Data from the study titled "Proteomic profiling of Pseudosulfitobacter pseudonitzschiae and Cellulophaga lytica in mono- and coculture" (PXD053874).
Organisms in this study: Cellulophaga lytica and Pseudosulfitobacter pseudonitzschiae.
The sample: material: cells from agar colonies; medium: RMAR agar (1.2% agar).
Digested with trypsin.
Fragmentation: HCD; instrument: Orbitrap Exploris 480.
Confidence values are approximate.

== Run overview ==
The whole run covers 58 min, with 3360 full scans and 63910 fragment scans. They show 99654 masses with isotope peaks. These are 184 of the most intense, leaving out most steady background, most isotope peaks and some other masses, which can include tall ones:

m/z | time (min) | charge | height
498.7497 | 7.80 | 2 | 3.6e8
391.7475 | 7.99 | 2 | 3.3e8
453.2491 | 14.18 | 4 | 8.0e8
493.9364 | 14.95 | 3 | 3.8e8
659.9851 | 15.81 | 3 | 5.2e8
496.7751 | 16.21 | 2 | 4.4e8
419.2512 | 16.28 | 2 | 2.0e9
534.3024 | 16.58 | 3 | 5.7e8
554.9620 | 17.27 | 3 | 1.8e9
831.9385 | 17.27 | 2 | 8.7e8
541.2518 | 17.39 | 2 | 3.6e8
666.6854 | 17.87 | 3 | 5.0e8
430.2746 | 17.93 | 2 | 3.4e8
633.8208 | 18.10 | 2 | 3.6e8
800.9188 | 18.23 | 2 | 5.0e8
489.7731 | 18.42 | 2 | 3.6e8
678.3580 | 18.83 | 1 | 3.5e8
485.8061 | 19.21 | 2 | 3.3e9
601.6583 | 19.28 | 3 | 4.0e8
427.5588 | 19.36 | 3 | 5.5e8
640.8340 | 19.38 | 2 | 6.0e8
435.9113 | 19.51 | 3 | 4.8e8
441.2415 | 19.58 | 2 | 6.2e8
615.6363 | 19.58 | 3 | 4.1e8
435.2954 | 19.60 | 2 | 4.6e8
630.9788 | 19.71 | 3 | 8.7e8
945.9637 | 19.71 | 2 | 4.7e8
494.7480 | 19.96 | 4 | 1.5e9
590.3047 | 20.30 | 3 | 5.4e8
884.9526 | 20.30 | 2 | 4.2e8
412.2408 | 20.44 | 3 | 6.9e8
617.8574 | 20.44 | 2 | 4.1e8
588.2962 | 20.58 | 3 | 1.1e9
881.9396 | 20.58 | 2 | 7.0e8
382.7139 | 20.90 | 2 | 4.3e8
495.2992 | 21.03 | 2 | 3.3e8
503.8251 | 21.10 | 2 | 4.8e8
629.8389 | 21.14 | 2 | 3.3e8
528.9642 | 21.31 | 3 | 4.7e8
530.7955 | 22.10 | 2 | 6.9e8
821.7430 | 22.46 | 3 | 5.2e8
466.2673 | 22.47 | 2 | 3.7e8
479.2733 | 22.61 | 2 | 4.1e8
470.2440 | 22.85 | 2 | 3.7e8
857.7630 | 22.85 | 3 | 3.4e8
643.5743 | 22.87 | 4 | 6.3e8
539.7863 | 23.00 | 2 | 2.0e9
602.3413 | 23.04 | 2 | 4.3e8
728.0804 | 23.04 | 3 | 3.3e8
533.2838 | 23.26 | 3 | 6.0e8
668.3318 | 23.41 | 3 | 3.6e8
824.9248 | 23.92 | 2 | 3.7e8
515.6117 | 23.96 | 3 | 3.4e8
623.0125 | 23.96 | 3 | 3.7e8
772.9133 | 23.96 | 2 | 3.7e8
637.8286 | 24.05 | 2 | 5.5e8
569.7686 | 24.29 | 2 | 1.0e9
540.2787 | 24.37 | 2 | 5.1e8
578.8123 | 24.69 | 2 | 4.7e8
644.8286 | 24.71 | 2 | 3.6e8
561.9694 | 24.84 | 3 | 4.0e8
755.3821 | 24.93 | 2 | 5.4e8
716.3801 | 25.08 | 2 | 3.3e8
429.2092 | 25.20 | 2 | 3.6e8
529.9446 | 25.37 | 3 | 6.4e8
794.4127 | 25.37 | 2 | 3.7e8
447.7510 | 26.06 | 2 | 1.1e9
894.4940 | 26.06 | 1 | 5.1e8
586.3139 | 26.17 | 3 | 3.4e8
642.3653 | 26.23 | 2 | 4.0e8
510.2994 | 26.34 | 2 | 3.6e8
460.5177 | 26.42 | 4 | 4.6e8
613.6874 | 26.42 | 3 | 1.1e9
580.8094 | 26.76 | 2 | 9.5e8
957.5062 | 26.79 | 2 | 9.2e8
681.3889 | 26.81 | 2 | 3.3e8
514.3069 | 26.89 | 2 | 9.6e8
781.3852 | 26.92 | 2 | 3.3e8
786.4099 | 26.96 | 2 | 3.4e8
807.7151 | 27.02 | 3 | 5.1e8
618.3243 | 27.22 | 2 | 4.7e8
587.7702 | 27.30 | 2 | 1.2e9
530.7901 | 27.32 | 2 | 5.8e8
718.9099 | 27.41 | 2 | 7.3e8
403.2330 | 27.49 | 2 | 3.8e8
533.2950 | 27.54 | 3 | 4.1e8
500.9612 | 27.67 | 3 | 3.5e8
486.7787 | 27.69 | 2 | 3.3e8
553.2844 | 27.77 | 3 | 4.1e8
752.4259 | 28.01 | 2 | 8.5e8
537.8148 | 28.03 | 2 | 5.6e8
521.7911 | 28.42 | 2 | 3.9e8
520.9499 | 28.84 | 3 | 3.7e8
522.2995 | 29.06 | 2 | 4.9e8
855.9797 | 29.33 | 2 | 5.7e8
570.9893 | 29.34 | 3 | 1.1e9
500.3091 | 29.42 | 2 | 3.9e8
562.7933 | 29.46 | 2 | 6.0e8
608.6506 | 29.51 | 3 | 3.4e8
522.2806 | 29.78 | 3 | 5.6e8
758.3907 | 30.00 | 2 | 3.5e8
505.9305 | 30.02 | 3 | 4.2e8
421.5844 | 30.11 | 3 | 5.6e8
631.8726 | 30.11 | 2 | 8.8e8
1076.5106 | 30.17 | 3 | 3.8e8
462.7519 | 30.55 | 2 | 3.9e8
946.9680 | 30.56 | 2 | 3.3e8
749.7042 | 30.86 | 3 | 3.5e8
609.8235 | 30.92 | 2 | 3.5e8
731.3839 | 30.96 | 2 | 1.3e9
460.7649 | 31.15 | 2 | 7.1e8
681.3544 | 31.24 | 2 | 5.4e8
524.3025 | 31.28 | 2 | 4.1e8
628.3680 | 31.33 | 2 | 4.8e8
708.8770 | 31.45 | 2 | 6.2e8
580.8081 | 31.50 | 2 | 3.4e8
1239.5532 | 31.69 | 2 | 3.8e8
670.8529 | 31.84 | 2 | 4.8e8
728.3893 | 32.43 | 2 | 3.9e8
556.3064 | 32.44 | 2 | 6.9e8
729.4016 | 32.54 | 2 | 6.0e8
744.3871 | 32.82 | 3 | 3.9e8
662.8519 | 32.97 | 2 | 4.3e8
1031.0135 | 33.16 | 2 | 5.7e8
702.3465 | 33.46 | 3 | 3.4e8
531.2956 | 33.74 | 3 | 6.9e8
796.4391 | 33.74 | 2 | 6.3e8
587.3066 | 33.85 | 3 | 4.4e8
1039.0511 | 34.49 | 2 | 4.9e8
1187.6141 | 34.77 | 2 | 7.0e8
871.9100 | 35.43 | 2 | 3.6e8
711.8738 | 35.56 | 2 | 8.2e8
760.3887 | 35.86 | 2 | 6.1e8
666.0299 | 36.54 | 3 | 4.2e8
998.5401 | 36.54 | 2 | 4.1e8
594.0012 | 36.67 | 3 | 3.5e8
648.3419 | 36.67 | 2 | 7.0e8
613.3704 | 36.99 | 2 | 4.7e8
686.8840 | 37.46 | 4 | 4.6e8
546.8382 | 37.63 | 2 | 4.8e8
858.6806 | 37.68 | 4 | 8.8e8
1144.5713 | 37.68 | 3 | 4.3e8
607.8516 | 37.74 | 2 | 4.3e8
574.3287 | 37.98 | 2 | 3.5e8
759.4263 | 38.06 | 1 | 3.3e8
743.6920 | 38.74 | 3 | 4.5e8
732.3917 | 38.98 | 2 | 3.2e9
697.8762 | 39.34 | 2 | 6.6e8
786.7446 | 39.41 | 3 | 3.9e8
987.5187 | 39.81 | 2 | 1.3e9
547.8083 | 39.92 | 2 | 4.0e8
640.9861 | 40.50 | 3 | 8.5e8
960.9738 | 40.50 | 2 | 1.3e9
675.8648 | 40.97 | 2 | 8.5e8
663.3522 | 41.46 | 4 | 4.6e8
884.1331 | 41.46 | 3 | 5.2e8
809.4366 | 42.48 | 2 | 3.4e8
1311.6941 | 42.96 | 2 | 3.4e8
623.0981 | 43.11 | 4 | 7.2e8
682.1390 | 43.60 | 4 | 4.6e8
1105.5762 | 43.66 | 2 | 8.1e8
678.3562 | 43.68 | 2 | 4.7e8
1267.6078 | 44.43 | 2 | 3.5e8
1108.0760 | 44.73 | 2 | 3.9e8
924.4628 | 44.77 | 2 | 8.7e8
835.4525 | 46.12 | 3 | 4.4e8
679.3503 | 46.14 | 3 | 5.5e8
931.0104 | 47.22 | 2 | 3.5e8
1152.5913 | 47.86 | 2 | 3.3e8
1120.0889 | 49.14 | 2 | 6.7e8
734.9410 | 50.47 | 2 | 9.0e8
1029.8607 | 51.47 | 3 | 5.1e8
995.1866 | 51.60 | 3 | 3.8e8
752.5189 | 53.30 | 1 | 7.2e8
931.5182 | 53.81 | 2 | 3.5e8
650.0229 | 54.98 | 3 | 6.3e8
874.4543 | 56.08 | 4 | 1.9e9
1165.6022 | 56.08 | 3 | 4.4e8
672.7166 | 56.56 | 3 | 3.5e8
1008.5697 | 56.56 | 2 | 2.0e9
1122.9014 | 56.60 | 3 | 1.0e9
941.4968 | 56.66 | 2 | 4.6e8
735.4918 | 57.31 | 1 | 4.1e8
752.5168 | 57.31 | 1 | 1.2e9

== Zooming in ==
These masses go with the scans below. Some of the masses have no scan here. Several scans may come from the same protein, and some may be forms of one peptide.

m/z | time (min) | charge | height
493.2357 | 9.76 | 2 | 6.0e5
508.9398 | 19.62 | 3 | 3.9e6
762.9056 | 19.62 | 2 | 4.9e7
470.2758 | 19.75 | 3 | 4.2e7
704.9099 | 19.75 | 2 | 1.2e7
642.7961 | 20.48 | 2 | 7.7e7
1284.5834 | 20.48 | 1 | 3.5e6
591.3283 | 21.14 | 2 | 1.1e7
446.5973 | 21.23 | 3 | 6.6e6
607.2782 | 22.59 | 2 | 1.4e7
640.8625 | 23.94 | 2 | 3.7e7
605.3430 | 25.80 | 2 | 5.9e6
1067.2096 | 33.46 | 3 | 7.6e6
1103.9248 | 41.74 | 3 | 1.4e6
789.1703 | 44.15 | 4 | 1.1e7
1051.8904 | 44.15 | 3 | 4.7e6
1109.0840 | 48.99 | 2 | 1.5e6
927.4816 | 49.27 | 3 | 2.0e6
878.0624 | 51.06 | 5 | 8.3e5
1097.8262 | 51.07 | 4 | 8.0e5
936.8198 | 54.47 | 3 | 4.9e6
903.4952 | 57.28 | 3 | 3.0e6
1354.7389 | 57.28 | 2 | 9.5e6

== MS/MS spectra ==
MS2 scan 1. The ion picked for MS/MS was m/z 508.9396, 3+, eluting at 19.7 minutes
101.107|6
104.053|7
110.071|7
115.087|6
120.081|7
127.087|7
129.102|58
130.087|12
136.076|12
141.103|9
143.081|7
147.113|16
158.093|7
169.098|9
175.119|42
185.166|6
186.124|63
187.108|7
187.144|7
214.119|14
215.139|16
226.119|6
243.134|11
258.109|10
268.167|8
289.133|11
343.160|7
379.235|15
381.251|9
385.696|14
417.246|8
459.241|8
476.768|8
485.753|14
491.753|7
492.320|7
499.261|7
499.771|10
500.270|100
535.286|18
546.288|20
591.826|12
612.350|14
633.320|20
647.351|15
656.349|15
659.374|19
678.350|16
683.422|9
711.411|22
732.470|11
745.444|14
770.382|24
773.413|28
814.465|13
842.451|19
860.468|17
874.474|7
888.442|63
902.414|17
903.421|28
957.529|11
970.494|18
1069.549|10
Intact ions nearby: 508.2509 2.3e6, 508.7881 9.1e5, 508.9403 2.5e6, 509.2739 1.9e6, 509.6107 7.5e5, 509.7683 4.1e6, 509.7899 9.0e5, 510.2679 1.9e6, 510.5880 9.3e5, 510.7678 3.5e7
Peak assignments: y1 +K 147.113; y6 633.320; y7 +H 770.382; y7++ 385.696; y9 +SI 970.494; y9++ 485.753; y10++ +V 535.286; y11++ +I 591.826; y12++ +E 656.349; b2 +NV 214.119; b3 +E 343.160; y1-H2O 129.102; y1-NH3 130.087; y12-H2O++ 647.351; b8-H2O 874.474; a2 186.124; imm(K) 101.107; imm(H) 110.071
Peptide matches:
1. NVEIVSIHTEGQAK (0.99)
Probably co-isolated: RDNILVMR, charge 2, m/z 508.79; its peaks: y1 175.119; b4 499.261; b5 612.350; b6 711.411; y6 745.444; b7 842.451; y7 860.468

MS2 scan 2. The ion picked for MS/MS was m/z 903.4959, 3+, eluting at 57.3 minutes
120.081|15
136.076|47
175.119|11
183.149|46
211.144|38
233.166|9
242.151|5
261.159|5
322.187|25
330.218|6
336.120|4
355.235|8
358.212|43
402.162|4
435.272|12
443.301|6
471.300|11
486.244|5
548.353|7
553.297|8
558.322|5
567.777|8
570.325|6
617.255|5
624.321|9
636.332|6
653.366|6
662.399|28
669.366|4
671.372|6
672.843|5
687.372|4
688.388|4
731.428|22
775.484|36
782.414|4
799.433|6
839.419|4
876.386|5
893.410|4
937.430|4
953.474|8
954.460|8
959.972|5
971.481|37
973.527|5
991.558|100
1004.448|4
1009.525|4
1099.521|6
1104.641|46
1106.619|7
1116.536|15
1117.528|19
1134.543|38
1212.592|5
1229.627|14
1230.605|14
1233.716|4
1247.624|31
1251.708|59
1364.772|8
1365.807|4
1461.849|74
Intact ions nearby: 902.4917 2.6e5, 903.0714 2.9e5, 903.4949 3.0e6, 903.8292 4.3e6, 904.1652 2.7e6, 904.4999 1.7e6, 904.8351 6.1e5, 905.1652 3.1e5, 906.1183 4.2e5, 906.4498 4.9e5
Peak assignments: y1 +R 175.119; y2 +F 322.187; y3 +L 435.272; y4 +L 548.353; y5 +N 662.399; y6 +I 775.484; y8 +SE 991.558; y9 +L 1104.641; y10 +F 1251.708; y12 +PI 1461.849; y12++ 731.428; b2 +QL 242.151; b3 +I 355.235; b5 +NT 570.325; b6 +T 671.372; b7 +Q 799.433; b9 +GD 971.481; b10 +Y 1134.543; b11 +I 1247.624; b5-NH3 553.297; b6-H2O 653.366; b8-NH3 839.419; b9-H2O 953.474; b9-NH3 954.460; b10-H2O 1116.536; b11-H2O 1229.627; b11-NH3 1230.605; internal IP-CO 183.149; internal IP 211.144; internal IF-CO 233.166; internal IF 261.159; internal GDY 336.120; internal PIF 358.212; internal TQGD 402.162; internal IPIF 471.300; internal PIFLSE 687.372; imm(F) 120.081; imm(Y) 136.076
Peptide matches:
1. QLINTTQGDYIPIFLSEINLLFR (0.99)

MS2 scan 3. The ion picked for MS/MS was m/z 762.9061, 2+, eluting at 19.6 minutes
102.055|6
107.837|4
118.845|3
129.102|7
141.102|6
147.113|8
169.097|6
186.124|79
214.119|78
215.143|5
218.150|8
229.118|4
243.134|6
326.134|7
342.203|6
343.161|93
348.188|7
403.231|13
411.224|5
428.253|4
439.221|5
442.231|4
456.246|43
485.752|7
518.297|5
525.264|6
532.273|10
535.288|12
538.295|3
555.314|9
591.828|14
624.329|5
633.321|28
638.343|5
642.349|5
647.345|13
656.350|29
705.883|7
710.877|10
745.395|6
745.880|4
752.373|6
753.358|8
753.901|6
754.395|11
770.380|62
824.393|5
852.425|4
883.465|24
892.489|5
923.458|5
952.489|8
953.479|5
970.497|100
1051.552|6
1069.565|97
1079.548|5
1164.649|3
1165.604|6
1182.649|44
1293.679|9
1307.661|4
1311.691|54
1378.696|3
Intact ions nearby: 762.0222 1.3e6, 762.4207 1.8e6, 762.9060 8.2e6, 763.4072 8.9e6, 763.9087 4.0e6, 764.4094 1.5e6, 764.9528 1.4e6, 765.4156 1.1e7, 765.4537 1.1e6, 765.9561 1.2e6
Same neutral mass as scan 1, at another charge and at about the same time. Recurring here: that scan's y1, y6, y7, y9, y9++, y10++, y11++ and y12++.
Peak assignments: y1 +K 147.113; y2 +A 218.150; y4 +GQ 403.231; y5 +E 532.273; y6 +T 633.321; y7 +H 770.380; y8 +I 883.465; y8++ 442.231; y9 +S 970.497; y9++ 485.752; y10 +V 1069.565; y10++ 535.288; y11 +I 1182.649; y11++ 591.828; y12 +E 1311.691; y12++ 656.350; y13++ +V 705.883; b2 +NV 214.119; b3 +E 343.161; b4 +I 456.246; b5 +V 555.314; b6 +S 642.349; b8 +IH 892.489; b12 1307.661; b13 +A 1378.696; y1-H2O 129.102; y7-H2O 752.373; y7-NH3 753.358; y9-H2O 952.489; y9-NH3 953.479; y10-H2O 1051.552; y11-H2O 1164.649; y12-H2O 1293.679; y12-H2O++ 647.345; b3-NH3 326.134; b4-NH3 439.221; a2 186.124; a4 428.253; precursor-H2O++ 753.901; precursor-NH3++ 754.395; internal VE 229.118; internal EI 243.134; internal VEI 342.203; imm(E) 102.055
Peptide matches:
1. NVEIVSIHTEGQAK (0.99)

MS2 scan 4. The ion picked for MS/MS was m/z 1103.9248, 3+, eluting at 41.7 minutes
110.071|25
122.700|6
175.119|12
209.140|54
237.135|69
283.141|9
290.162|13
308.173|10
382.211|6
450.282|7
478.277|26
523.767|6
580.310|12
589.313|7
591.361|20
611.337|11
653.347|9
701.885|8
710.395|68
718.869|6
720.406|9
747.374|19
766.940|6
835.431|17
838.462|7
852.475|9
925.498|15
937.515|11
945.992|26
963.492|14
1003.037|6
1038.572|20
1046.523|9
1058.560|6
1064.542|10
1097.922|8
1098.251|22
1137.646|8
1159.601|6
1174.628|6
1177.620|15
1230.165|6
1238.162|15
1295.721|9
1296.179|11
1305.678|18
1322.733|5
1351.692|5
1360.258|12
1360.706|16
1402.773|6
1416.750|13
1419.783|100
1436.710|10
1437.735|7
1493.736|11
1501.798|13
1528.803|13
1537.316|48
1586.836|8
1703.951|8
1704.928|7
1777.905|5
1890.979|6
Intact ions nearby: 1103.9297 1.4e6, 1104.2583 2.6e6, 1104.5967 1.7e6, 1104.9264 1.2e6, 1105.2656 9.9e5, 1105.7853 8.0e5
Peak assignments: y1 +R 175.119; y5 611.337; y7 +NL 838.462; y8 +S 925.498; y9 +L 1038.572; y10 +V 1137.646; y12 +NA 1322.733; y13 +P 1419.783; y13++ 710.395; y14++ +I 766.940; y16 +GN 1703.951; y16++ 852.475; y18++ +GI 937.515; y19++ +M 1003.037; y24++ 1238.162; y27++ +IED 1416.750; y29++ +GL 1501.798; y30++ +A 1537.316; y31++ +V 1586.836; b2 +HV 237.135; b3 +A 308.173; b5 +GL 478.277; b6 +I 591.361; b7 +E 720.406; b8 +D 835.431; b10 +GA 963.492; b11 +T 1064.542; b12 +L 1177.620; b12++ 589.313; b13 +Q 1305.678; b13++ 653.347; b14 +M 1436.710; b14++ 718.869; b15 +G 1493.736; b15++ 747.374; b18 +IGN 1777.905; b19 +I 1890.979; b19++ 945.992; y13-NH3 1402.773; y13-NH3++ 701.885; y20-NH3++ 1058.560; y26-NH3++ 1351.692; y30-NH3++ 1528.803; b3-H2O 290.162; b11-H2O 1046.523; b11-H2O++ 523.767; b12-H2O 1159.601; b12-H2O++ 580.310; a2 209.140; a5 450.282; precursor-H2O+++ 1097.922; precursor-NH3+++ 1098.251; internal PNA 283.141; internal GNIP 382.211; imm(H) 110.071
Peptide matches:
1. HVAGLIEDGATLQMGIGNIPNAVLSNLGNHKR (0.99)

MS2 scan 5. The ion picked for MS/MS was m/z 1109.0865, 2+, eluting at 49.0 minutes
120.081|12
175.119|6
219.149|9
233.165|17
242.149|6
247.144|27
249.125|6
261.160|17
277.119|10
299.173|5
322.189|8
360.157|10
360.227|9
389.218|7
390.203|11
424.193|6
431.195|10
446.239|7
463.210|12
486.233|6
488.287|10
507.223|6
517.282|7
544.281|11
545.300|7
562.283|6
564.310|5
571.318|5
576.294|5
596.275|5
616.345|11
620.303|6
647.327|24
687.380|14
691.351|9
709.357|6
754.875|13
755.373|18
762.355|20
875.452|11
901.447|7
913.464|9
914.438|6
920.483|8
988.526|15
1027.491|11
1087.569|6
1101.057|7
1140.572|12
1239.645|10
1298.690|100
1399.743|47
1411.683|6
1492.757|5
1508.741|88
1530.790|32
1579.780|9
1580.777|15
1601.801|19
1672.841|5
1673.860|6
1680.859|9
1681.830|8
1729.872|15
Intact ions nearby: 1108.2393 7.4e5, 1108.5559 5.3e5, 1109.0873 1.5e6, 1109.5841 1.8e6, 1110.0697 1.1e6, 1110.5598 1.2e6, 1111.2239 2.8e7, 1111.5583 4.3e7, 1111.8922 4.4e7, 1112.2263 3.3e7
Peak assignments: y1 +R 175.119; y3 +C[+71.0371]N 463.210; y4 +L 576.294; y5 +A 647.327; y6 +D 762.355; y7 +I 875.452; y8 +L 988.526; y11 +PNV 1298.690; y12 +T 1399.743; y13 +M 1530.790; y14 +A 1601.801; y15 +A 1672.841; y16 +G 1729.872; b2 +VF 247.144; b3 +L 360.227; b4 +Q 488.287; b5 +G 545.300; b6 +A 616.345; b7 +A 687.380; b9-H2O 901.447; a2 219.149; internal FL-CO 233.165; internal LQ 242.149; internal FL 261.160; internal LQG 299.173; internal FLQ 389.218; internal FLQG 446.239; imm(F) 120.081
Peptide matches:
1. VFLQGAAMTPNVLIDALC[+71.0371]NR (0.90)

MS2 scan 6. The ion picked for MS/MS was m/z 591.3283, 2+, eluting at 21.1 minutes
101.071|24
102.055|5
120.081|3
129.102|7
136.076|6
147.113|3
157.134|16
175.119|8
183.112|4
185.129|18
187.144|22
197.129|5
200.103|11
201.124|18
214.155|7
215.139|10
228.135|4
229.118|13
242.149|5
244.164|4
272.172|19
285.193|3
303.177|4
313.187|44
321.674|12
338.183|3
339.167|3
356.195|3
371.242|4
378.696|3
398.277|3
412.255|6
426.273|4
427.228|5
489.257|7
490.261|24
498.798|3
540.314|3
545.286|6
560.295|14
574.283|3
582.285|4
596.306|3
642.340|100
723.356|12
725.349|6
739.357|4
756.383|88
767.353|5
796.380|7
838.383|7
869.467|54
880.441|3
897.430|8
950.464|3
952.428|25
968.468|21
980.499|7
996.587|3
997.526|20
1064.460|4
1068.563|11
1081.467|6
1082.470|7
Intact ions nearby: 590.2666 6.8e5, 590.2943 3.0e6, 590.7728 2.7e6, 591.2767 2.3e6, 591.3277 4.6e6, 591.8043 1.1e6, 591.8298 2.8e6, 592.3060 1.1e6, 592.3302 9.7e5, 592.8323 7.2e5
Peak assignments: y1 +R 175.119; y2 +P 272.172; y3 +V 371.242; y4 +C[+71.0371] 545.286; y5 +P 642.340; y5++ 321.674; y6 +N 756.383; y6++ 378.696; y7 +I 869.467; y8 +Q 997.526; y9 +A 1068.563; b2 +IA 185.129; b3 +Q 313.187; b4 +I 426.273; b5 +N 540.314; y6-NH3 739.357; y8-NH3 980.499; a2 157.134; a3 285.193; a4 398.277; internal VP 197.129; internal AQ 200.103; internal QI-CO 214.155; internal IN 228.135; internal QI 242.149; internal QIN 356.195; internal AQIN 427.228; imm(Q) 101.071
Peptide matches:
1. IAQINPC[+71.0371]VPR (0.90)

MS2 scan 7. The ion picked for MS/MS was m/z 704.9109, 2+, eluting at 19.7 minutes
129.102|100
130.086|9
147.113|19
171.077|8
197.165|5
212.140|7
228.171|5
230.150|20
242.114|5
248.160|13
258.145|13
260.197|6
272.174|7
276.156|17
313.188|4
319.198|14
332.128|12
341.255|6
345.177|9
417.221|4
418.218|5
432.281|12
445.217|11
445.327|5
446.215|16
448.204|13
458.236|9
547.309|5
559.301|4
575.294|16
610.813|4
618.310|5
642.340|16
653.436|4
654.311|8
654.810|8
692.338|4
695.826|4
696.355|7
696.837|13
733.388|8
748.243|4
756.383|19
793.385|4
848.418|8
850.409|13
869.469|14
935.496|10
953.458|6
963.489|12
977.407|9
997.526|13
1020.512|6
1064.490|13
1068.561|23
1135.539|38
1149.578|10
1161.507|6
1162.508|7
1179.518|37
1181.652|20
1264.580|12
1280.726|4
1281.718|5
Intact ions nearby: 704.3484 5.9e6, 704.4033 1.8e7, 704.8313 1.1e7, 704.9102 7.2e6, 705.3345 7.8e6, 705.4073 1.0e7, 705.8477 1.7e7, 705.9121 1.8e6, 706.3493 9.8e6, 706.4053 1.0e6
Compared with scan 6, the neutral mass is about 227.17 Da heavier. Recurring here: scan 6's y2, y5, y6, y7, y8 and y9. Moved by the same mass: that scan's b4 to 653.436 (b6 here).
Peak assignments: y2 +PR 272.174; y5 +PC[+71.0371]V 642.340; y6 +N 756.383; y7 +I 869.469; y8 +Q 997.526; y9 +A 1068.561; y10 +I 1181.652; y11 +V 1280.726; b2 +KV 228.171; b3 +I 341.255; b6 +AQI 653.436
Peptide matches:
1. KVIAQINPC[+71.0371]VPR (0.90)

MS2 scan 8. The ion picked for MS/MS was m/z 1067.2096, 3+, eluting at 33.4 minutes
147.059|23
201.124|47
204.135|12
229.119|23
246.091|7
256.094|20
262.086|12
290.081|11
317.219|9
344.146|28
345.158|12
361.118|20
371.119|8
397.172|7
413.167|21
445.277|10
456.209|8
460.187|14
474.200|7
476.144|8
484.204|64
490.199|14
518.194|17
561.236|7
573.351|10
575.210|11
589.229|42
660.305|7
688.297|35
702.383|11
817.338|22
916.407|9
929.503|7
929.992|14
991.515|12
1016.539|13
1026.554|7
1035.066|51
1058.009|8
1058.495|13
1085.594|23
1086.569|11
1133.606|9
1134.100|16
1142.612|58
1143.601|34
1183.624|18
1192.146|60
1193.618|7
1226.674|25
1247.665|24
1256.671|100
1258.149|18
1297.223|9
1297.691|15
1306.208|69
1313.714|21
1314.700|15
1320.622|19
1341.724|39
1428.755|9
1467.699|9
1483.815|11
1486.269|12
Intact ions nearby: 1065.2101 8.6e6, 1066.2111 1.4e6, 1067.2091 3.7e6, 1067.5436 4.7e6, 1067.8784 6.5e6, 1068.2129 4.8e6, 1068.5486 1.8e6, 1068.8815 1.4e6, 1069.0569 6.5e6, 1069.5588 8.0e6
Peak assignments: y2 +GK 204.135; y3 +I 317.219; y4 +Q 445.277; y6 +EQ 702.383; y8 +NI 929.503; y9 +S 1016.539; y11 +PI 1226.674; y12 +S 1313.714; y14 +GI 1483.815; y17++ +HTH 929.992; y19++ +PI 1035.066; y20++ +T 1085.594; y21++ +N 1142.612; y22++ +V 1192.146; y23++ +E 1256.671; y24++ +V 1306.208; y25++ +A 1341.724; y26++ +C[+71.0371] 1428.755; y27++ +D 1486.269; b2 +DI 229.119; b3 +D 344.146; b4 +C[+71.0371] 518.194; b5 +A 589.229; b6 +V 688.297; b7 +E 817.338; b8 +V 916.407; y19-NH3++ 1026.554; y21-H2O++ 1133.606; y21-NH3++ 1134.100; y22-NH3++ 1183.624; y23-H2O++ 1247.665; y24-NH3++ 1297.691; a2 201.124; a4 490.199; a5 561.236; a6 660.305; internal C[+71.0371]A 246.091; internal DC[+71.0371]-CO 262.086; internal DC[+71.0371] 290.081; internal C[+71.0371]AV 345.158; internal DC[+71.0371]A 361.118; internal DC[+71.0371]AV 460.187; internal IDC[+71.0371]A 474.200
Peptide matches:
1. DIDC[+71.0371]AVEVNTPIHTHGISPISNIEQQIGK (0.90)

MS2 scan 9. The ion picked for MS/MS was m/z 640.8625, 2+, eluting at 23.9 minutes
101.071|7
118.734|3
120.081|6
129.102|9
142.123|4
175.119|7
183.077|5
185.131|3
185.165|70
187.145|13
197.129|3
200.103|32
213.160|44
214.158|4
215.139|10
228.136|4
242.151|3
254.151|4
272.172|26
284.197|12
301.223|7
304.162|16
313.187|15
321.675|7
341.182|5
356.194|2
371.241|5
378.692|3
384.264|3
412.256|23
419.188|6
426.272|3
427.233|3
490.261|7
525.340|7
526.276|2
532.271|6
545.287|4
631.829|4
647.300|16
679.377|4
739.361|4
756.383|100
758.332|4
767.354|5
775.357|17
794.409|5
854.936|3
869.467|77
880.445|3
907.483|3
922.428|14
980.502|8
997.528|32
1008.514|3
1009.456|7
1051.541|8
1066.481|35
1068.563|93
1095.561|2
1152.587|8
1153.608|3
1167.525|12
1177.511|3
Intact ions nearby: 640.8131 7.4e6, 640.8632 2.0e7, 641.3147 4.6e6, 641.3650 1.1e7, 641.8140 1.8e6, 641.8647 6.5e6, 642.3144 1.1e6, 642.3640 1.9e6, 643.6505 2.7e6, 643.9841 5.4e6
Against scan 6, this peptide measures about 99.07 Da heavier. Recurring here: that scan's y3, y4, y5++, y6, y6++, y7, y8 and y9. Moved by the same mass: scan 6's b2 to 284.197 (b3 here), b3 to 412.256 (b4 here), b4 to 525.340 (b5 here).
Peak assignments: y1 +R 175.119; y2 +P 272.172; y3 +V 371.241; y4 +C[+71.0371] 545.287; y5++ +P 321.675; y6 +N 756.383; y6++ 378.692; y7 +I 869.467; y8 +Q 997.528; y9 +A 1068.563; b2 +VI 213.160; b3 +A 284.197; b4 +Q 412.256; b5 +I 525.340; y6-NH3 739.361; y8-NH3 980.502; y9-NH3 1051.541; y9-NH3++ 526.276; a2 185.165; a4 384.264; internal VP 197.129; internal AQ 200.103; internal IN 228.136; internal QI 242.151; internal IAQ 313.187; internal QIN 356.194; internal IAQI 426.272; internal AQIN 427.233; imm(Q) 101.071
Peptide matches:
1. VIAQINPC[+71.0371]VPR (0.90)
Probably co-isolated: LTGSFQDIDER, charge 2, m/z 640.81; its peaks: b2 215.139; y2 304.162; y3 419.188; y4 532.271; y5 647.300; y6 775.357; y7 922.428; y8 1009.456; y9 1066.481; y10 1167.525

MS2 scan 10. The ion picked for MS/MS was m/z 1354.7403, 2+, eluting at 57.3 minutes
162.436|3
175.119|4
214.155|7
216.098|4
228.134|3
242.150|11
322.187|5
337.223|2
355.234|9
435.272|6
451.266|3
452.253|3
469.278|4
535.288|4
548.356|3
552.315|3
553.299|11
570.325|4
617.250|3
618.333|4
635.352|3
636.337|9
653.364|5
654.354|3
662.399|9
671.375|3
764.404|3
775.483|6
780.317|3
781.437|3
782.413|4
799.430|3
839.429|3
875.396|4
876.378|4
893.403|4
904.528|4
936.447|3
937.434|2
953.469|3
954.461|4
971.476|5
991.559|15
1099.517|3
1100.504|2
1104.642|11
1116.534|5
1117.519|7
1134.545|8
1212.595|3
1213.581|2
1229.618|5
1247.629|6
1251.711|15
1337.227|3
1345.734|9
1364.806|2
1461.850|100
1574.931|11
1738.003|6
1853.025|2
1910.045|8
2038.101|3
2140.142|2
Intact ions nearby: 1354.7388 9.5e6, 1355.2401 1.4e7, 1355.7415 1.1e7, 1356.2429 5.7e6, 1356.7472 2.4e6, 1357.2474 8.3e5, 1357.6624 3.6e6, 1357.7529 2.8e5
Same neutral mass as scan 2, at another charge and at about the same time. Recurring here: scan 2's y3, y4, y5, y6, y8, y9, y10 and y12.
Peak assignments: y1 +R 175.119; y2 +F 322.187; y3 +L 435.272; y4 +L 548.356; y5 +N 662.399; y6 +I 775.483; y7 +E 904.528; y8 +S 991.559; y9 +L 1104.642; y10 +F 1251.711; y11 +I 1364.806; y12 +P 1461.850; y13 +I 1574.931; y14 +Y 1738.003; y15 +D 1853.025; y16 +G 1910.045; y17 +Q 2038.101; b2 +QL 242.150; b3 +I 355.234; b4 +N 469.278; b5 +T 570.325; b6 +T 671.375; b7 +Q 799.430; b9 +GD 971.476; b10 +Y 1134.545; b11 +I 1247.629; b3-H2O 337.223; b4-H2O 451.266; b4-NH3 452.253; b5-H2O 552.315; b5-NH3 553.299; b6-H2O 653.364; b7-NH3 782.413; b8-NH3 839.429; b9-H2O 953.469; b9-NH3 954.461; b10-H2O 1116.534; b10-NH3 1117.519; b11-H2O 1229.618; a2 214.155; precursor-H2O++ 1345.734; internal NT 216.098; internal IN 228.134
Peptide matches:
1. QLINTTQGDYIPIFLSEINLLFR (0.99)

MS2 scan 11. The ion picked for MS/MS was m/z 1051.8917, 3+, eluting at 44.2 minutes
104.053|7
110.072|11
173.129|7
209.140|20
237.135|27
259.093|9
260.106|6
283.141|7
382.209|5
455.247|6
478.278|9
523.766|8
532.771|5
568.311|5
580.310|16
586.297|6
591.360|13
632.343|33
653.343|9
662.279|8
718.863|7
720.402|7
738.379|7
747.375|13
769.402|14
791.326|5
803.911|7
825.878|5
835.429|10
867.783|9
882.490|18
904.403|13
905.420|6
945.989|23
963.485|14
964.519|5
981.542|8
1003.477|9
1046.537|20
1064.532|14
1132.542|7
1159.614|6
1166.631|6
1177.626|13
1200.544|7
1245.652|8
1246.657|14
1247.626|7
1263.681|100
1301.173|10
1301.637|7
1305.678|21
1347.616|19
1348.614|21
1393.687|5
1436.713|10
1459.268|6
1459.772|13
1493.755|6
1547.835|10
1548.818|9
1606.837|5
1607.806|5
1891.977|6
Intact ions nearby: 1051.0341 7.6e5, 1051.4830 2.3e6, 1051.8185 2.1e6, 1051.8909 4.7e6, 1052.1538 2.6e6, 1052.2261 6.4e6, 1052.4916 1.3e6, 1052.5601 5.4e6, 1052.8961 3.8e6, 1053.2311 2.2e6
Against scan 4, this peptide measures about 156.10 Da lighter. Recurring here: scan 4's b12, b13, b13++, b14, b14++, b15, b15++ and b19++. Shifted by that mass: scan 4's y8 to 769.402 (y7 here), y9 to 882.490 (y8 here), y10 to 981.542 (y9 here), y12 to 1166.631 (y11 here), y13 to 1263.681 (y12 here).
Peak assignments: y5 568.311; y7 +SN 769.402; y8 +L 882.490; y9 +V 981.542; y11 +NA 1166.631; y12 +P 1263.681; y12++ 632.343; y15 +GNI 1547.835; y29++ 1459.268; b2 +HV 237.135; b5 +AGL 478.278; b6 +I 591.360; b7 +E 720.402; b8 +D 835.429; b10 +GA 963.485; b11 +T 1064.532; b11++ 532.771; b12 +L 1177.626; b13 +Q 1305.678; b13++ 653.343; b14 +M 1436.713; b14++ 718.863; b15 +G 1493.755; b15++ 747.375; b16 +I 1606.837; b16++ 803.911; b19++ +GNI 945.989; y9-NH3 964.519; y12-H2O 1245.652; y12-NH3 1246.657; b11-H2O 1046.537; b11-H2O++ 523.766; b12-H2O 1159.614; b12-H2O++ 580.310; b15-H2O++ 738.379; a2 209.140; internal QM 260.106; internal PNA 283.141; internal GNIP 382.209; imm(M) 104.053; imm(H) 110.072; y29++ 13C 1459.772
Peptide matches:
1. HVAGLIEDGATLQMGIGNIPNAVLSNLGNHK (0.99)
Probably co-isolated: VTMQNLFHDGGFSNTGVSQEVIEHFTEE, charge 3, m/z 1051.48; its peaks: y5 662.279; y6 791.326; y7 904.403; y8 1003.477; b11 1200.544; b12 1347.616

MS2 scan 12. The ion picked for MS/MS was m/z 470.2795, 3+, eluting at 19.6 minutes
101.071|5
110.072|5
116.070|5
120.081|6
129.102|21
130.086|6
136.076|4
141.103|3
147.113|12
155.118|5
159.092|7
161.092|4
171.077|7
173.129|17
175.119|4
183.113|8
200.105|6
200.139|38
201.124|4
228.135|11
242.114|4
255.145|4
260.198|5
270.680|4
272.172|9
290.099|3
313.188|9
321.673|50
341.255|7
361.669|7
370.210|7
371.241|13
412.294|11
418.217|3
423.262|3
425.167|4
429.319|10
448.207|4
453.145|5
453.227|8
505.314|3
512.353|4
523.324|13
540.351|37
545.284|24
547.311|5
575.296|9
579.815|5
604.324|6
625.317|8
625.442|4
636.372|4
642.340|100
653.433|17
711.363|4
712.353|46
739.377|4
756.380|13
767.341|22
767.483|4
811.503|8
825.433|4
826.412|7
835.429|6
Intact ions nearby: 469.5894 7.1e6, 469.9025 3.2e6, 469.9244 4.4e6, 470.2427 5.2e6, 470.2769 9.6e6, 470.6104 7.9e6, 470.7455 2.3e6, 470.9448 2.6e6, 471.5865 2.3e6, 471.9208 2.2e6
Same neutral mass as scan 7, at another charge and at about the same time. The peaks in common include that scan's b3, b6, y2, y5 and y6.
Peak assignments: y1 +R 175.119; y2 +P 272.172; y3 +V 371.241; y4 +C[+71.0371] 545.284; y5 +P 642.340; y5++ 321.673; y6 +N 756.380; b3 +KVI 341.255; b4 +A 412.294; b5 +Q 540.351; b5++ 270.680; b6 +I 653.433; b7 +N 767.483; y2-NH3 255.145; y5-NH3 625.317; b5-NH3 523.324; a5 512.353; a6 625.442; internal AQ 200.105; internal IN-CO 200.139; internal IN 228.135; internal IAQ 313.188; imm(Q) 101.071
Peptide matches:
1. KVIAQINPC[+71.0371]VPR (0.90)

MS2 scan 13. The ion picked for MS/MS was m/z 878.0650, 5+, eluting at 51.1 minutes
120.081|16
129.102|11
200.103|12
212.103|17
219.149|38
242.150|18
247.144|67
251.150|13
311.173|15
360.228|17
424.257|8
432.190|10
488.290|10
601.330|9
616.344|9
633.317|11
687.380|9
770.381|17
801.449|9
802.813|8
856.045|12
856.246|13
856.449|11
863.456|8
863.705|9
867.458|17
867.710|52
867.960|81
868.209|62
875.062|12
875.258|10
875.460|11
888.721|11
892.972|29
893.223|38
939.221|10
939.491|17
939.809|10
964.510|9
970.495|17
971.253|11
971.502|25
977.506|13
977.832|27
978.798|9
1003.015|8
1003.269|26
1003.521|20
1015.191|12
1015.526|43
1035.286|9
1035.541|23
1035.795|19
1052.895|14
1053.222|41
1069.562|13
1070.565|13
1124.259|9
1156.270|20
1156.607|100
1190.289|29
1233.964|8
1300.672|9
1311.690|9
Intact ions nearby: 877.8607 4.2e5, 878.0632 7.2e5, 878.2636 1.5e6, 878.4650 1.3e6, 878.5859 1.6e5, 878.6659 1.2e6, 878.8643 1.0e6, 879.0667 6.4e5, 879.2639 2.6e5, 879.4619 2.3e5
Peak assignments: y6 633.317; y7 +H 770.381; y9 +SI 970.495; y10 +V 1069.562; y12 +EI 1311.690; y25+++ 977.506; y26+++ +I 1015.191; y27+++ +L 1052.895; y30+++ +PNV 1156.270; b2 +VF 247.144; b3 +L 360.228; b4 +Q 488.290; b6 +GA 616.344; b7 +A 687.380; y1-H2O 129.102; y17-NH3++ 939.491; y18-H2O++ 1003.521; a2 219.149; internal GAA 200.103; internal PNV 311.173; internal PNVL 424.257; imm(F) 120.081; y9 13C 971.502; y26+++ 13C 1015.526; y27+++ 13C 1053.222; y10 13C 1070.565; y30+++ 13C 1156.607
Peptide matches:
1. VFLQGAAMTPNVLIDALC[+71.0371]NRYEELKNVEIVSIHTEGQAK picked at isotope +1 (0.80)
2. something unlisted (0.20)

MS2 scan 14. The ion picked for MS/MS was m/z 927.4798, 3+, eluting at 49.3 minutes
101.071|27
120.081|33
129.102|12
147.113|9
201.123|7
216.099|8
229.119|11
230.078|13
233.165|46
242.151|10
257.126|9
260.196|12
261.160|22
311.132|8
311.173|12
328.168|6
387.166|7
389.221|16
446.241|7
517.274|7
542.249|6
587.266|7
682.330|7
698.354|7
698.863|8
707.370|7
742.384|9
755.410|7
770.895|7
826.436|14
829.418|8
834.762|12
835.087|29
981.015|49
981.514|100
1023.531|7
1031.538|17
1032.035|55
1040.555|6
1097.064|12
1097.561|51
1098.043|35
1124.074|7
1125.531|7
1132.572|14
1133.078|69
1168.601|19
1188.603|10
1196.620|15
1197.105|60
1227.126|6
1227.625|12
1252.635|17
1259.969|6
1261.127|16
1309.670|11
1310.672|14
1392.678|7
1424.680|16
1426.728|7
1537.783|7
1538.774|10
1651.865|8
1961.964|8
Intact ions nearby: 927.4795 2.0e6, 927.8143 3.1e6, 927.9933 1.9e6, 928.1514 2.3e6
Peak assignments: y1 +K 147.113; y2 +L 260.196; y8 1125.531; y10 +AL 1309.670; y11 +D 1424.680; y12 +I 1537.783; y16++ 981.015; y17++ +T 1031.538; y18++ +M 1097.064; y19++ +A 1132.572; y21++ +GA 1196.620; b2 +FL 261.160; b3 +Q 389.221; b4 +G 446.241; b5 +A 517.274; b22++ 1261.127; y1-H2O 129.102; y19-NH3++ 1124.074; a2 233.165; internal QGA 257.126; internal PNV 311.173; imm(Q) 101.071; imm(F) 120.081; y16++ 13C 981.514; y10 13C 1310.672; y12 13C 1538.774
Peptide matches:
1. FLQGAAMTPNVLIDALC[+71.0371]NRYEELK (0.90)

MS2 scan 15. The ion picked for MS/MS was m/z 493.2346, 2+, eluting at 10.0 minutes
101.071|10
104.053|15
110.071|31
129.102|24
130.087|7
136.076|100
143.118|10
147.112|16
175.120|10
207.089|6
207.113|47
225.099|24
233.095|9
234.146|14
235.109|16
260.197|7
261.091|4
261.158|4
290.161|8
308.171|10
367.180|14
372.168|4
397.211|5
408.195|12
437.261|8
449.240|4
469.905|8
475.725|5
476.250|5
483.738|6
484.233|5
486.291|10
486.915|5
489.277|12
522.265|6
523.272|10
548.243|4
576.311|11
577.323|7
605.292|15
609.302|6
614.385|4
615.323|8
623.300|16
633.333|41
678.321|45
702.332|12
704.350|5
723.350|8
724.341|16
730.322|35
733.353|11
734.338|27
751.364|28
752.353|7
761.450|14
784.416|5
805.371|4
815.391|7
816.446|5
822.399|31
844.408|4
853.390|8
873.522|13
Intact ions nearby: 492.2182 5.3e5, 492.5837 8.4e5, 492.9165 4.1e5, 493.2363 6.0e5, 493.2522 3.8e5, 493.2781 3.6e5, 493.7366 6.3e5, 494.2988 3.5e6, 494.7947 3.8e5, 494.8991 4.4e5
Peak assignments: y1 +K 147.112; y2 +S 234.146; y3 +Y 397.211; y5 +EP 623.300; y6 +Q 751.364; y7 +A 822.399; b2 +YA 235.109; y1-H2O 129.102; y1-NH3 130.087; y4-H2O 476.250; y5-H2O 605.292; y6-H2O 733.353; y6-NH3 734.338; y6-H2O++ 367.180; y7-NH3 805.371; a2 207.113; precursor-H2O++ 484.233; imm(Q) 101.071; imm(Y) 136.076
Peptide matches:
1. YAQEPYSK (0.99)

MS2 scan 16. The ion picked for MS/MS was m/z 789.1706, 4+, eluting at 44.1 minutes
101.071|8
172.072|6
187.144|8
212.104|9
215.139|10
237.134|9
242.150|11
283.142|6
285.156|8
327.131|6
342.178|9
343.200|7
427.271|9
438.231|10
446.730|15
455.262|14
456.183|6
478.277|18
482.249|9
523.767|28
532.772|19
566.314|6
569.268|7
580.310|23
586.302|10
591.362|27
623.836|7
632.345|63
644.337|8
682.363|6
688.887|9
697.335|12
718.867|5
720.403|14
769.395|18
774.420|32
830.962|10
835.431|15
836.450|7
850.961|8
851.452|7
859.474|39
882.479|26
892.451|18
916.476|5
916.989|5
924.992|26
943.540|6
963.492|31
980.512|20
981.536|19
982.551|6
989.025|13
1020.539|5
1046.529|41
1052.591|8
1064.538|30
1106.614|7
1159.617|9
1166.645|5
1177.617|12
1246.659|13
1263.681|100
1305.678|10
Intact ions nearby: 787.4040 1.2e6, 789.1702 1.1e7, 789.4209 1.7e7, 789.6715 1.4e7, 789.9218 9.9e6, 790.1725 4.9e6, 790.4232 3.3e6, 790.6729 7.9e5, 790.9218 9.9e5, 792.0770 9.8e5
The same neutral mass as scan 11, in a different charge state and at about the same time. Shared peaks include scan 11's b11++, b12, b13, b14++, y7, y8, y12 and y12++.
Peak assignments: y6 682.363; y7 +S 769.395; y8 +L 882.479; y10 +AV 1052.591; y12 +PN 1263.681; y12++ 632.345; y13++ +I 688.887; y15++ +GN 774.420; y16++ +I 830.962; y17++ +G 859.474; y18++ +M 924.992; y19++ +Q 989.025; b2 +HV 237.134; b5 +AGL 478.277; b6 +I 591.362; b7 +E 720.403; b8 +D 835.431; b9 +G 892.451; b9++ 446.730; b10 +A 963.492; b10++ 482.249; b11 +T 1064.538; b11++ 532.772; b12 +L 1177.617; b13 +Q 1305.678; b14++ +M 718.867; y12-NH3 1246.659; y12-NH3++ 623.836; y17-NH3++ 850.961; y18-NH3++ 916.476; y19-NH3++ 980.512; b11-H2O 1046.529; b11-H2O++ 523.767; b12-H2O 1159.617; b12-H2O++ 580.310; b13-H2O++ 644.337; internal GN 172.072; internal TL-CO 187.144; internal PN 212.104; internal TL 215.139; internal LQ 242.150; internal PNA 283.142; internal IGN 285.156; internal GIGN 342.178; internal TLQ 343.200; imm(Q) 101.071
Peptide matches:
1. HVAGLIEDGATLQMGIGNIPNAVLSNLGNHK (0.99)

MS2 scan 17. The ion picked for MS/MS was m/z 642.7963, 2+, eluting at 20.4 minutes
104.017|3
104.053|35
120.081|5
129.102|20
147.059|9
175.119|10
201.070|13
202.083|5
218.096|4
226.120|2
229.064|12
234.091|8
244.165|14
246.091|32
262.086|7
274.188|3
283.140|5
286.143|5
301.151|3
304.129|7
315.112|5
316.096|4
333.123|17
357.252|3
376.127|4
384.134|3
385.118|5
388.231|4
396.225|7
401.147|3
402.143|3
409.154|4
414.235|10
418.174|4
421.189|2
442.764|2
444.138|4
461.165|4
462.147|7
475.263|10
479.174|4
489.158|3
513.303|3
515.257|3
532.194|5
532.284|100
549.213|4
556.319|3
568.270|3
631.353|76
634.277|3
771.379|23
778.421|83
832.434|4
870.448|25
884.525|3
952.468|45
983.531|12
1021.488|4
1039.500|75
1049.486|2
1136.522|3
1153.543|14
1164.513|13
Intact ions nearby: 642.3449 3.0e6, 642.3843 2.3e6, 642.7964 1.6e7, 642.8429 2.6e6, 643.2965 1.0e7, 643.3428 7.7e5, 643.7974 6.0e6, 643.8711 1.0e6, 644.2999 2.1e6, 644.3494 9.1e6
Peak assignments: y1 +R 175.119; y2 +V 274.188; y3 +N 388.231; y4 +S 475.263; y5 +G 532.284; y6 +V 631.353; y7 +F 778.421; y8 +C[+71.0371] 952.468; y9 +S 1039.500; y10 +N 1153.543; b2 +MN 246.091; b3 +S 333.123; y5-NH3 515.257; y9-H2O 1021.488; y10-NH3 1136.522; y10-H2O++ 568.270; b2-NH3 229.064; b3-H2O 315.112; b3-NH3 316.096; b4-H2O 489.158; a2 218.096; precursor-NH3++ 634.277; internal NS 202.083; internal SC[+71.0371]-CO 234.091; internal SC[+71.0371] 262.086; internal SNV-H2O 283.140; internal SNV 301.151; internal NSC[+71.0371] 376.127; internal SC[+71.0371]F 409.154; internal C[+71.0371]FV 421.189; imm(M) 104.053; imm(F) 120.081
Peptide matches:
1. MNSC[+71.0371]FVGSNVR (0.90)

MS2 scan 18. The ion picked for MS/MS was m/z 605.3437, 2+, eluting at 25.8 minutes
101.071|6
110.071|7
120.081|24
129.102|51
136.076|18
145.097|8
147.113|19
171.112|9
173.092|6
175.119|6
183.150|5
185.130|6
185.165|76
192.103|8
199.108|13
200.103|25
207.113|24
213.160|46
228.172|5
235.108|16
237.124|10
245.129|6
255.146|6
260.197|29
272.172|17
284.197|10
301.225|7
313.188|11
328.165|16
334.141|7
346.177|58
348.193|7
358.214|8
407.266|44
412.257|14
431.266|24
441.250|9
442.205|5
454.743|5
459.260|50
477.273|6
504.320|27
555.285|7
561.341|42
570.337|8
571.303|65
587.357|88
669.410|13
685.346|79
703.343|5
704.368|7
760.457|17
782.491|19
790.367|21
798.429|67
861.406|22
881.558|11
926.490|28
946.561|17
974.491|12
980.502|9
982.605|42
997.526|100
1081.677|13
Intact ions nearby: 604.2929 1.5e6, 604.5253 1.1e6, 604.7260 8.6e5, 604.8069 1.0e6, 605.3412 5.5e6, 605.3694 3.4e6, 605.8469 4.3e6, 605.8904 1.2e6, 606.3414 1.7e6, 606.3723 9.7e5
Compared with scan 9, this peptide measures about 71.04 Da lighter. Recurring here: scan 9's b2, b3, b4, y1 and y2. Shifted by that mass: that scan's y6 to 685.346, y7 to 798.429, y8 to 926.490, y9 to 997.526.
Peak assignments: y1 +R 175.119; y2 +P 272.172; y5 +PCV 571.303; y6 +N 685.346; y7 +I 798.429; y8 +Q 926.490; y9 +A 997.526; b2 +VI 213.160; b3 +A 284.197; b4 +Q 412.257; y2-NH3 255.146; y9-NH3 980.502; a2 185.165; internal IAQ 313.188; imm(Q) 101.071
Peptide matches:
1. VIAQINPCVPR (0.90)

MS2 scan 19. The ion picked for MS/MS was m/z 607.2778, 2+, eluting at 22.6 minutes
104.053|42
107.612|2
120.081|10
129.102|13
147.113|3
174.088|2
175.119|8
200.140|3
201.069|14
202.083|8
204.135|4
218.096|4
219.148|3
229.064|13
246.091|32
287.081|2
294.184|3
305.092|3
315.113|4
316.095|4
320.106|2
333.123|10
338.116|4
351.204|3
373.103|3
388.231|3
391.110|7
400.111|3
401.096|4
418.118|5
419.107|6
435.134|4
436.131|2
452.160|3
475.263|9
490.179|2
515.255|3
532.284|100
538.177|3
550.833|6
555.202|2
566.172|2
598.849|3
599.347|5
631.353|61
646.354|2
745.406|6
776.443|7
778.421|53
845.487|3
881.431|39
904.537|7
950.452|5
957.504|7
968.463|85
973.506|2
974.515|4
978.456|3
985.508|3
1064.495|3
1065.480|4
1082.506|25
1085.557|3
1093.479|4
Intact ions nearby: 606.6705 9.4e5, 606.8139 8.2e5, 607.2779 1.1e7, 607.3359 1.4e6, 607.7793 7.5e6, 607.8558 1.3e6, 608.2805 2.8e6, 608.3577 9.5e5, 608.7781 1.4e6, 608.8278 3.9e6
Compared with scan 17, the neutral mass is about 71.04 Da lighter. Recurring here: that scan's b2, b3, y1, y3, y4, y5, y6 and y7. Shifted by that mass: scan 17's y8 to 881.431, y9 to 968.463, y10 to 1082.506.
Peak assignments: y1 +R 175.119; y3 +NV 388.231; y4 +S 475.263; y5 +G 532.284; y6 +V 631.353; y7 +F 778.421; y8 +C 881.431; y9 +S 968.463; y10 +N 1082.506; b2 +MN 246.091; b3 +S 333.123; b4 +C 436.131; y5-NH3 515.255; y9-H2O 950.452; y10-H2O 1064.495; y10-NH3 1065.480; b2-NH3 229.064; b3-H2O 315.113; b3-NH3 316.095; b4-H2O 418.118; b4-NH3 419.107; b5-NH3 566.172; a2 218.096; internal NS-CO 174.088; internal NS 202.083; internal NSC-H2O 287.081; internal NSC 305.092; internal SCF-H2O 320.106; internal SCF 338.116; internal NSCF 452.160; imm(M) 104.053; imm(F) 120.081
Peptide matches:
1. MNSCFVGSNVR (0.90)

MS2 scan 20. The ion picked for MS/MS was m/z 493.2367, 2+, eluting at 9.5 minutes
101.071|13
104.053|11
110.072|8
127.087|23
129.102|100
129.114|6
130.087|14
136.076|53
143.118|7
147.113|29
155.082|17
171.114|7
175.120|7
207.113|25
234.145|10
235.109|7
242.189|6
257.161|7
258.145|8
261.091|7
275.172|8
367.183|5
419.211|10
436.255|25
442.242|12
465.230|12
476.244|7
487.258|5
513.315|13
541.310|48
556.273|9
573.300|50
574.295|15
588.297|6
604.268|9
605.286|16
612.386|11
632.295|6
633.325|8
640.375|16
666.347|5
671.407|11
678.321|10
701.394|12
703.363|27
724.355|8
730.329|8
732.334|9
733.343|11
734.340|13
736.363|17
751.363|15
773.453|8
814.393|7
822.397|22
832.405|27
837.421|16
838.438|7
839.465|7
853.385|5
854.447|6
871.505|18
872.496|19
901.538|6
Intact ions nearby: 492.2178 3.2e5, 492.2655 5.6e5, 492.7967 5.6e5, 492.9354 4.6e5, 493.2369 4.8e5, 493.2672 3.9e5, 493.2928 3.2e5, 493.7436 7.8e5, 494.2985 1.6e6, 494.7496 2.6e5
Same precursor as scan 15 and at about the same time. Shared peaks include that scan's b2, y1, y2, y6 and y7.
Peak assignments: y1 +K 147.113; y2 +S 234.145; y6 751.363; y7 +A 822.397; b2 +YA 235.109; y1-H2O 129.102; y1-NH3 130.087; y6-NH3 734.340; y6-H2O++ 367.183; a2 207.113; imm(Q) 101.071; imm(Y) 136.076
Peptide matches:
1. YAQEPYSK (0.98)
Probably co-isolated: ERVGVVTSNKMEK, charge 3, m/z 492.93; its peaks: b4 442.242; b5 541.310; b6 640.375; y6 736.363

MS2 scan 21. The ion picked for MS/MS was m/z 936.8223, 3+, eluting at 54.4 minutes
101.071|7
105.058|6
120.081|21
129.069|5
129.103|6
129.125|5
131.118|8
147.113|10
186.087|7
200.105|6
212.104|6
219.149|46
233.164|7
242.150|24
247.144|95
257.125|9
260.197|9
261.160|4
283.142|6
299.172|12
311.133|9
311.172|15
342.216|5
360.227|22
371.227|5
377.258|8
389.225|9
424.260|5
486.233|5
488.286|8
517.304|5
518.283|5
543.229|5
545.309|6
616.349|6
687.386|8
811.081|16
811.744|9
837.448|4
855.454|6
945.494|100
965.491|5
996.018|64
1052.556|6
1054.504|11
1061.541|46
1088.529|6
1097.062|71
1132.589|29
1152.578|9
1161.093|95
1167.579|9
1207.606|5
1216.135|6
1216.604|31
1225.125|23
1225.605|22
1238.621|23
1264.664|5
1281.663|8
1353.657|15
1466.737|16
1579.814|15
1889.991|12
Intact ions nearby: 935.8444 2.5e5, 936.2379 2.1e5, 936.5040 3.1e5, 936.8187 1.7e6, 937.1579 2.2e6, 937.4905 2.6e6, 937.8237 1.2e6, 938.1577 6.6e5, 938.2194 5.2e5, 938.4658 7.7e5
Compared with scan 14, this peptide measures about 28.03 Da heavier. Shared peaks include scan 14's y1 and y2. Moved by the same mass: that scan's b5 to 545.309.
Peak assignments: y1 +K 147.113; y2 +L 260.197; y4 +EE 518.283; y6 +RY 837.448; y8 +CN 1054.504; y9 +L 1167.579; y10 +A 1238.621; y11 +D 1353.657; y12 +I 1466.737; y13 +L 1579.814; y16 +PNV 1889.991; y16++ 945.494; y17++ +T 996.018; y18++ +M 1061.541; y19++ +A 1097.062; y20++ +A 1132.589; y21++ +G 1161.093; y22++ +Q 1225.125; y23++ +L 1281.663; b2 +VF 247.144; b3 +L 360.227; b4 +Q 488.286; b5 +G 545.309; b6 +A 616.349; b7 +A 687.386; y1-H2O 129.103; y3-H2O 371.227; y19-NH3++ 1088.529; y21-NH3++ 1152.578; y22-NH3++ 1216.604; b3-H2O 342.216; a2 219.149; internal QG 186.087; internal GAA 200.105; internal PN 212.104; internal FL-CO 233.164; internal LQ 242.150; internal QGA 257.125; internal FL 261.160; internal LQG 299.172; internal PNV 311.172; imm(Q) 101.071; imm(F) 120.081
Peptide matches:
1. VFLQGAAMTPNVLIDALCNRYEELK (0.90)

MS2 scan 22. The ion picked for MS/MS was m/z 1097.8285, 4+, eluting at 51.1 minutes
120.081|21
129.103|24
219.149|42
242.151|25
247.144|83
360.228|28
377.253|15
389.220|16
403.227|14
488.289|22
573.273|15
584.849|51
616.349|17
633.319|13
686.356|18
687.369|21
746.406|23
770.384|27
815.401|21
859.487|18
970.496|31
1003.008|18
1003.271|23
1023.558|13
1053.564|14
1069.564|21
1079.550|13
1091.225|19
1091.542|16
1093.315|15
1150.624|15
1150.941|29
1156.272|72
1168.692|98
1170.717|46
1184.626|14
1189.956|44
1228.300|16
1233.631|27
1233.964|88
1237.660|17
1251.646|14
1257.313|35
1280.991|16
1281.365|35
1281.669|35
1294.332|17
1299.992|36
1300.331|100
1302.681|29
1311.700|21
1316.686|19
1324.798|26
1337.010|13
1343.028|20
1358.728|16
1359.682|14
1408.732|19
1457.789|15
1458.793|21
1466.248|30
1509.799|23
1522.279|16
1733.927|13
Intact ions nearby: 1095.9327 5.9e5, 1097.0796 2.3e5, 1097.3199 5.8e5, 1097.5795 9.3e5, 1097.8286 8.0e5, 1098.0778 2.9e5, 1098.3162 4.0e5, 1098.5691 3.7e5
Peak assignments: y4 403.227; y6 +TE 633.319; y7 +H 770.384; y9 +SI 970.496; y10 +V 1069.564; y12 +EI 1311.700; y26++ 1522.279; y30++ 1733.927; y30+++ 1156.272; y31+++ +T 1189.956; y32+++ +M 1233.631; y33+++ +A 1257.313; y34+++ +A 1280.991; y35+++ +G 1299.992; b2 +VF 247.144; b3 +L 360.228; b4 +Q 488.289; b6 +GA 616.349; b33+++ 1251.646; y1-H2O 129.103; a2 219.149; internal FLQ 389.220; imm(F) 120.081; y32+++ 13C 1233.964; y35+++ 13C 1300.331
Peptide matches:
1. VFLQGAAMTPNVLIDALC[+71.0371]NRYEELKNVEIVSIHTEGQAK picked at isotope +3 (0.85)
2. something unlisted (0.15)

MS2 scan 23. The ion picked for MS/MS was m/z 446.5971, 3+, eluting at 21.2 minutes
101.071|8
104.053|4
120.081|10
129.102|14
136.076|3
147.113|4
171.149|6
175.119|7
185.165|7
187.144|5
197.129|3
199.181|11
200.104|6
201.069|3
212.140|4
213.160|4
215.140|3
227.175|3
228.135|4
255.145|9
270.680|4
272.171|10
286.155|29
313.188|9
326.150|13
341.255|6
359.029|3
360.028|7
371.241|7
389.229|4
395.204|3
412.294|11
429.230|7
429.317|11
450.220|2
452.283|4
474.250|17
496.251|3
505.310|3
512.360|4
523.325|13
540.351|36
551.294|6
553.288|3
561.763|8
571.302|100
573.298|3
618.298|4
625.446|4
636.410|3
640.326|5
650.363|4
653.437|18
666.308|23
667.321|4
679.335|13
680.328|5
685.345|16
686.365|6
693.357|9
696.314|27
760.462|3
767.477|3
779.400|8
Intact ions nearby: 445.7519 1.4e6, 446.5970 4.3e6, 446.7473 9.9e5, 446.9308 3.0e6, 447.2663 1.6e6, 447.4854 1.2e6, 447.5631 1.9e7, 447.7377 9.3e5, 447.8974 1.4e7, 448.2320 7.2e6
Relative to scan 7, the neutral mass is about 71.04 Da lighter. The peaks in common include that scan's b3, b6 and y2. Shifted by that mass: scan 7's y5 to 571.302, y6 to 685.345.
Peak assignments: y1 +R 175.119; y2 +P 272.171; y3 +V 371.241; y4 +C 474.250; y5 +P 571.302; y5++ 286.155; y6 +N 685.345; b3 +KVI 341.255; b4 +A 412.294; b5 +Q 540.351; b5++ 270.680; b6 +I 653.437; b7 +N 767.477; y2-NH3 255.145; b5-NH3 523.325; b6-NH3 636.410; a5 512.360; internal VI-CO 185.165; internal VP 197.129; internal AQ 200.104; internal PC 201.069; internal VI 213.160; internal IN 228.135; internal IAQ 313.188; imm(Q) 101.071
Peptide matches:
1. KVIAQINPCVPR (0.90)

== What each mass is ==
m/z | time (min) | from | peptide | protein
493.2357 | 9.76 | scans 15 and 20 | YAQEPYSK | Acetyl-CoA hydrolase/transferase (F0REA3)
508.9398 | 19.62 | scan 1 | NVEIVSIHTEGQAK | Acetyl-CoA hydrolase/transferase (F0REA3)
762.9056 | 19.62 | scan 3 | NVEIVSIHTEGQAK | Acetyl-CoA hydrolase/transferase (F0REA3)
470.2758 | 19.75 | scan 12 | KVIAQINPC[+71.0371]VPR | Acetyl-CoA hydrolase/transferase (F0REA3)
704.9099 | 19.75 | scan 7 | KVIAQINPC[+71.0371]VPR | Acetyl-CoA hydrolase/transferase (F0REA3)
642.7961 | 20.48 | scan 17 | MNSC[+71.0371]FVGSNVR | Acetyl-CoA hydrolase/transferase (F0REA3)
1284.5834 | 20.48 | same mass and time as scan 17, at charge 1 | MNSC[+71.0371]FVGSNVR | Acetyl-CoA hydrolase/transferase (F0REA3)
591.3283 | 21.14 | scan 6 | IAQINPC[+71.0371]VPR | Acetyl-CoA hydrolase/transferase (F0REA3)
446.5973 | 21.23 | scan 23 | KVIAQINPCVPR | Acetyl-CoA hydrolase/transferase (F0REA3)
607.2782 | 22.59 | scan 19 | MNSCFVGSNVR | Acetyl-CoA hydrolase/transferase (F0REA3)
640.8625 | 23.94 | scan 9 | VIAQINPC[+71.0371]VPR | Acetyl-CoA hydrolase/transferase (F0REA3)
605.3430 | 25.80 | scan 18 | VIAQINPCVPR | Acetyl-CoA hydrolase/transferase (F0REA3)
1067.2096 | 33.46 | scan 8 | DIDC[+71.0371]AVEVNTPIHTHGISPISNIEQQIGK | Acetyl-CoA hydrolase/transferase (F0REA3)
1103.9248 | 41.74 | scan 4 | HVAGLIEDGATLQMGIGNIPNAVLSNLGNHKR | Acetyl-CoA hydrolase/transferase (F0REA3)
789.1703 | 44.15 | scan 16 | HVAGLIEDGATLQMGIGNIPNAVLSNLGNHK | Acetyl-CoA hydrolase/transferase (F0REA3)
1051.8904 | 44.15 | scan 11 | HVAGLIEDGATLQMGIGNIPNAVLSNLGNHK | Acetyl-CoA hydrolase/transferase (F0REA3)
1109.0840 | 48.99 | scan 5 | VFLQGAAMTPNVLIDALC[+71.0371]NR | Acetyl-CoA hydrolase/transferase (F0REA3)
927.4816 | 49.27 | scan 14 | FLQGAAMTPNVLIDALC[+71.0371]NRYEELK | Acetyl-CoA hydrolase/transferase (F0REA3)
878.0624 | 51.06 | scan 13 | VFLQGAAMTPNVLIDALC[+71.0371]NRYEELKNVEIVSIHTEGQAK picked at isotope +1 (uncertain) | Acetyl-CoA hydrolase/transferase (F0REA3), if the peptide is right
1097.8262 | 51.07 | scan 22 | VFLQGAAMTPNVLIDALC[+71.0371]NRYEELKNVEIVSIHTEGQAK picked at isotope +3 | Acetyl-CoA hydrolase/transferase (F0REA3)
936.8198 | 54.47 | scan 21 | VFLQGAAMTPNVLIDALCNRYEELK | Acetyl-CoA hydrolase/transferase (F0REA3)
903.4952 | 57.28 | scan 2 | QLINTTQGDYIPIFLSEINLLFR | Acetyl-CoA hydrolase/transferase (F0REA3)
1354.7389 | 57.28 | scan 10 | QLINTTQGDYIPIFLSEINLLFR | Acetyl-CoA hydrolase/transferase (F0REA3)

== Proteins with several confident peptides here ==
- Scans 1, 2, 3, 4, 5, 6, 7, 8, 9, 10, 11, 12, 14, 15, 16, 17, 18, 19, 20, 21, 22 and 23: 14 peptides of Acetyl-CoA hydrolase/transferase (Celly_2056, F0REA3). These scans cover residues 19-65, 69-102, 142-153 and 164-224 of its 422 residues. Scan 13 may belong here too.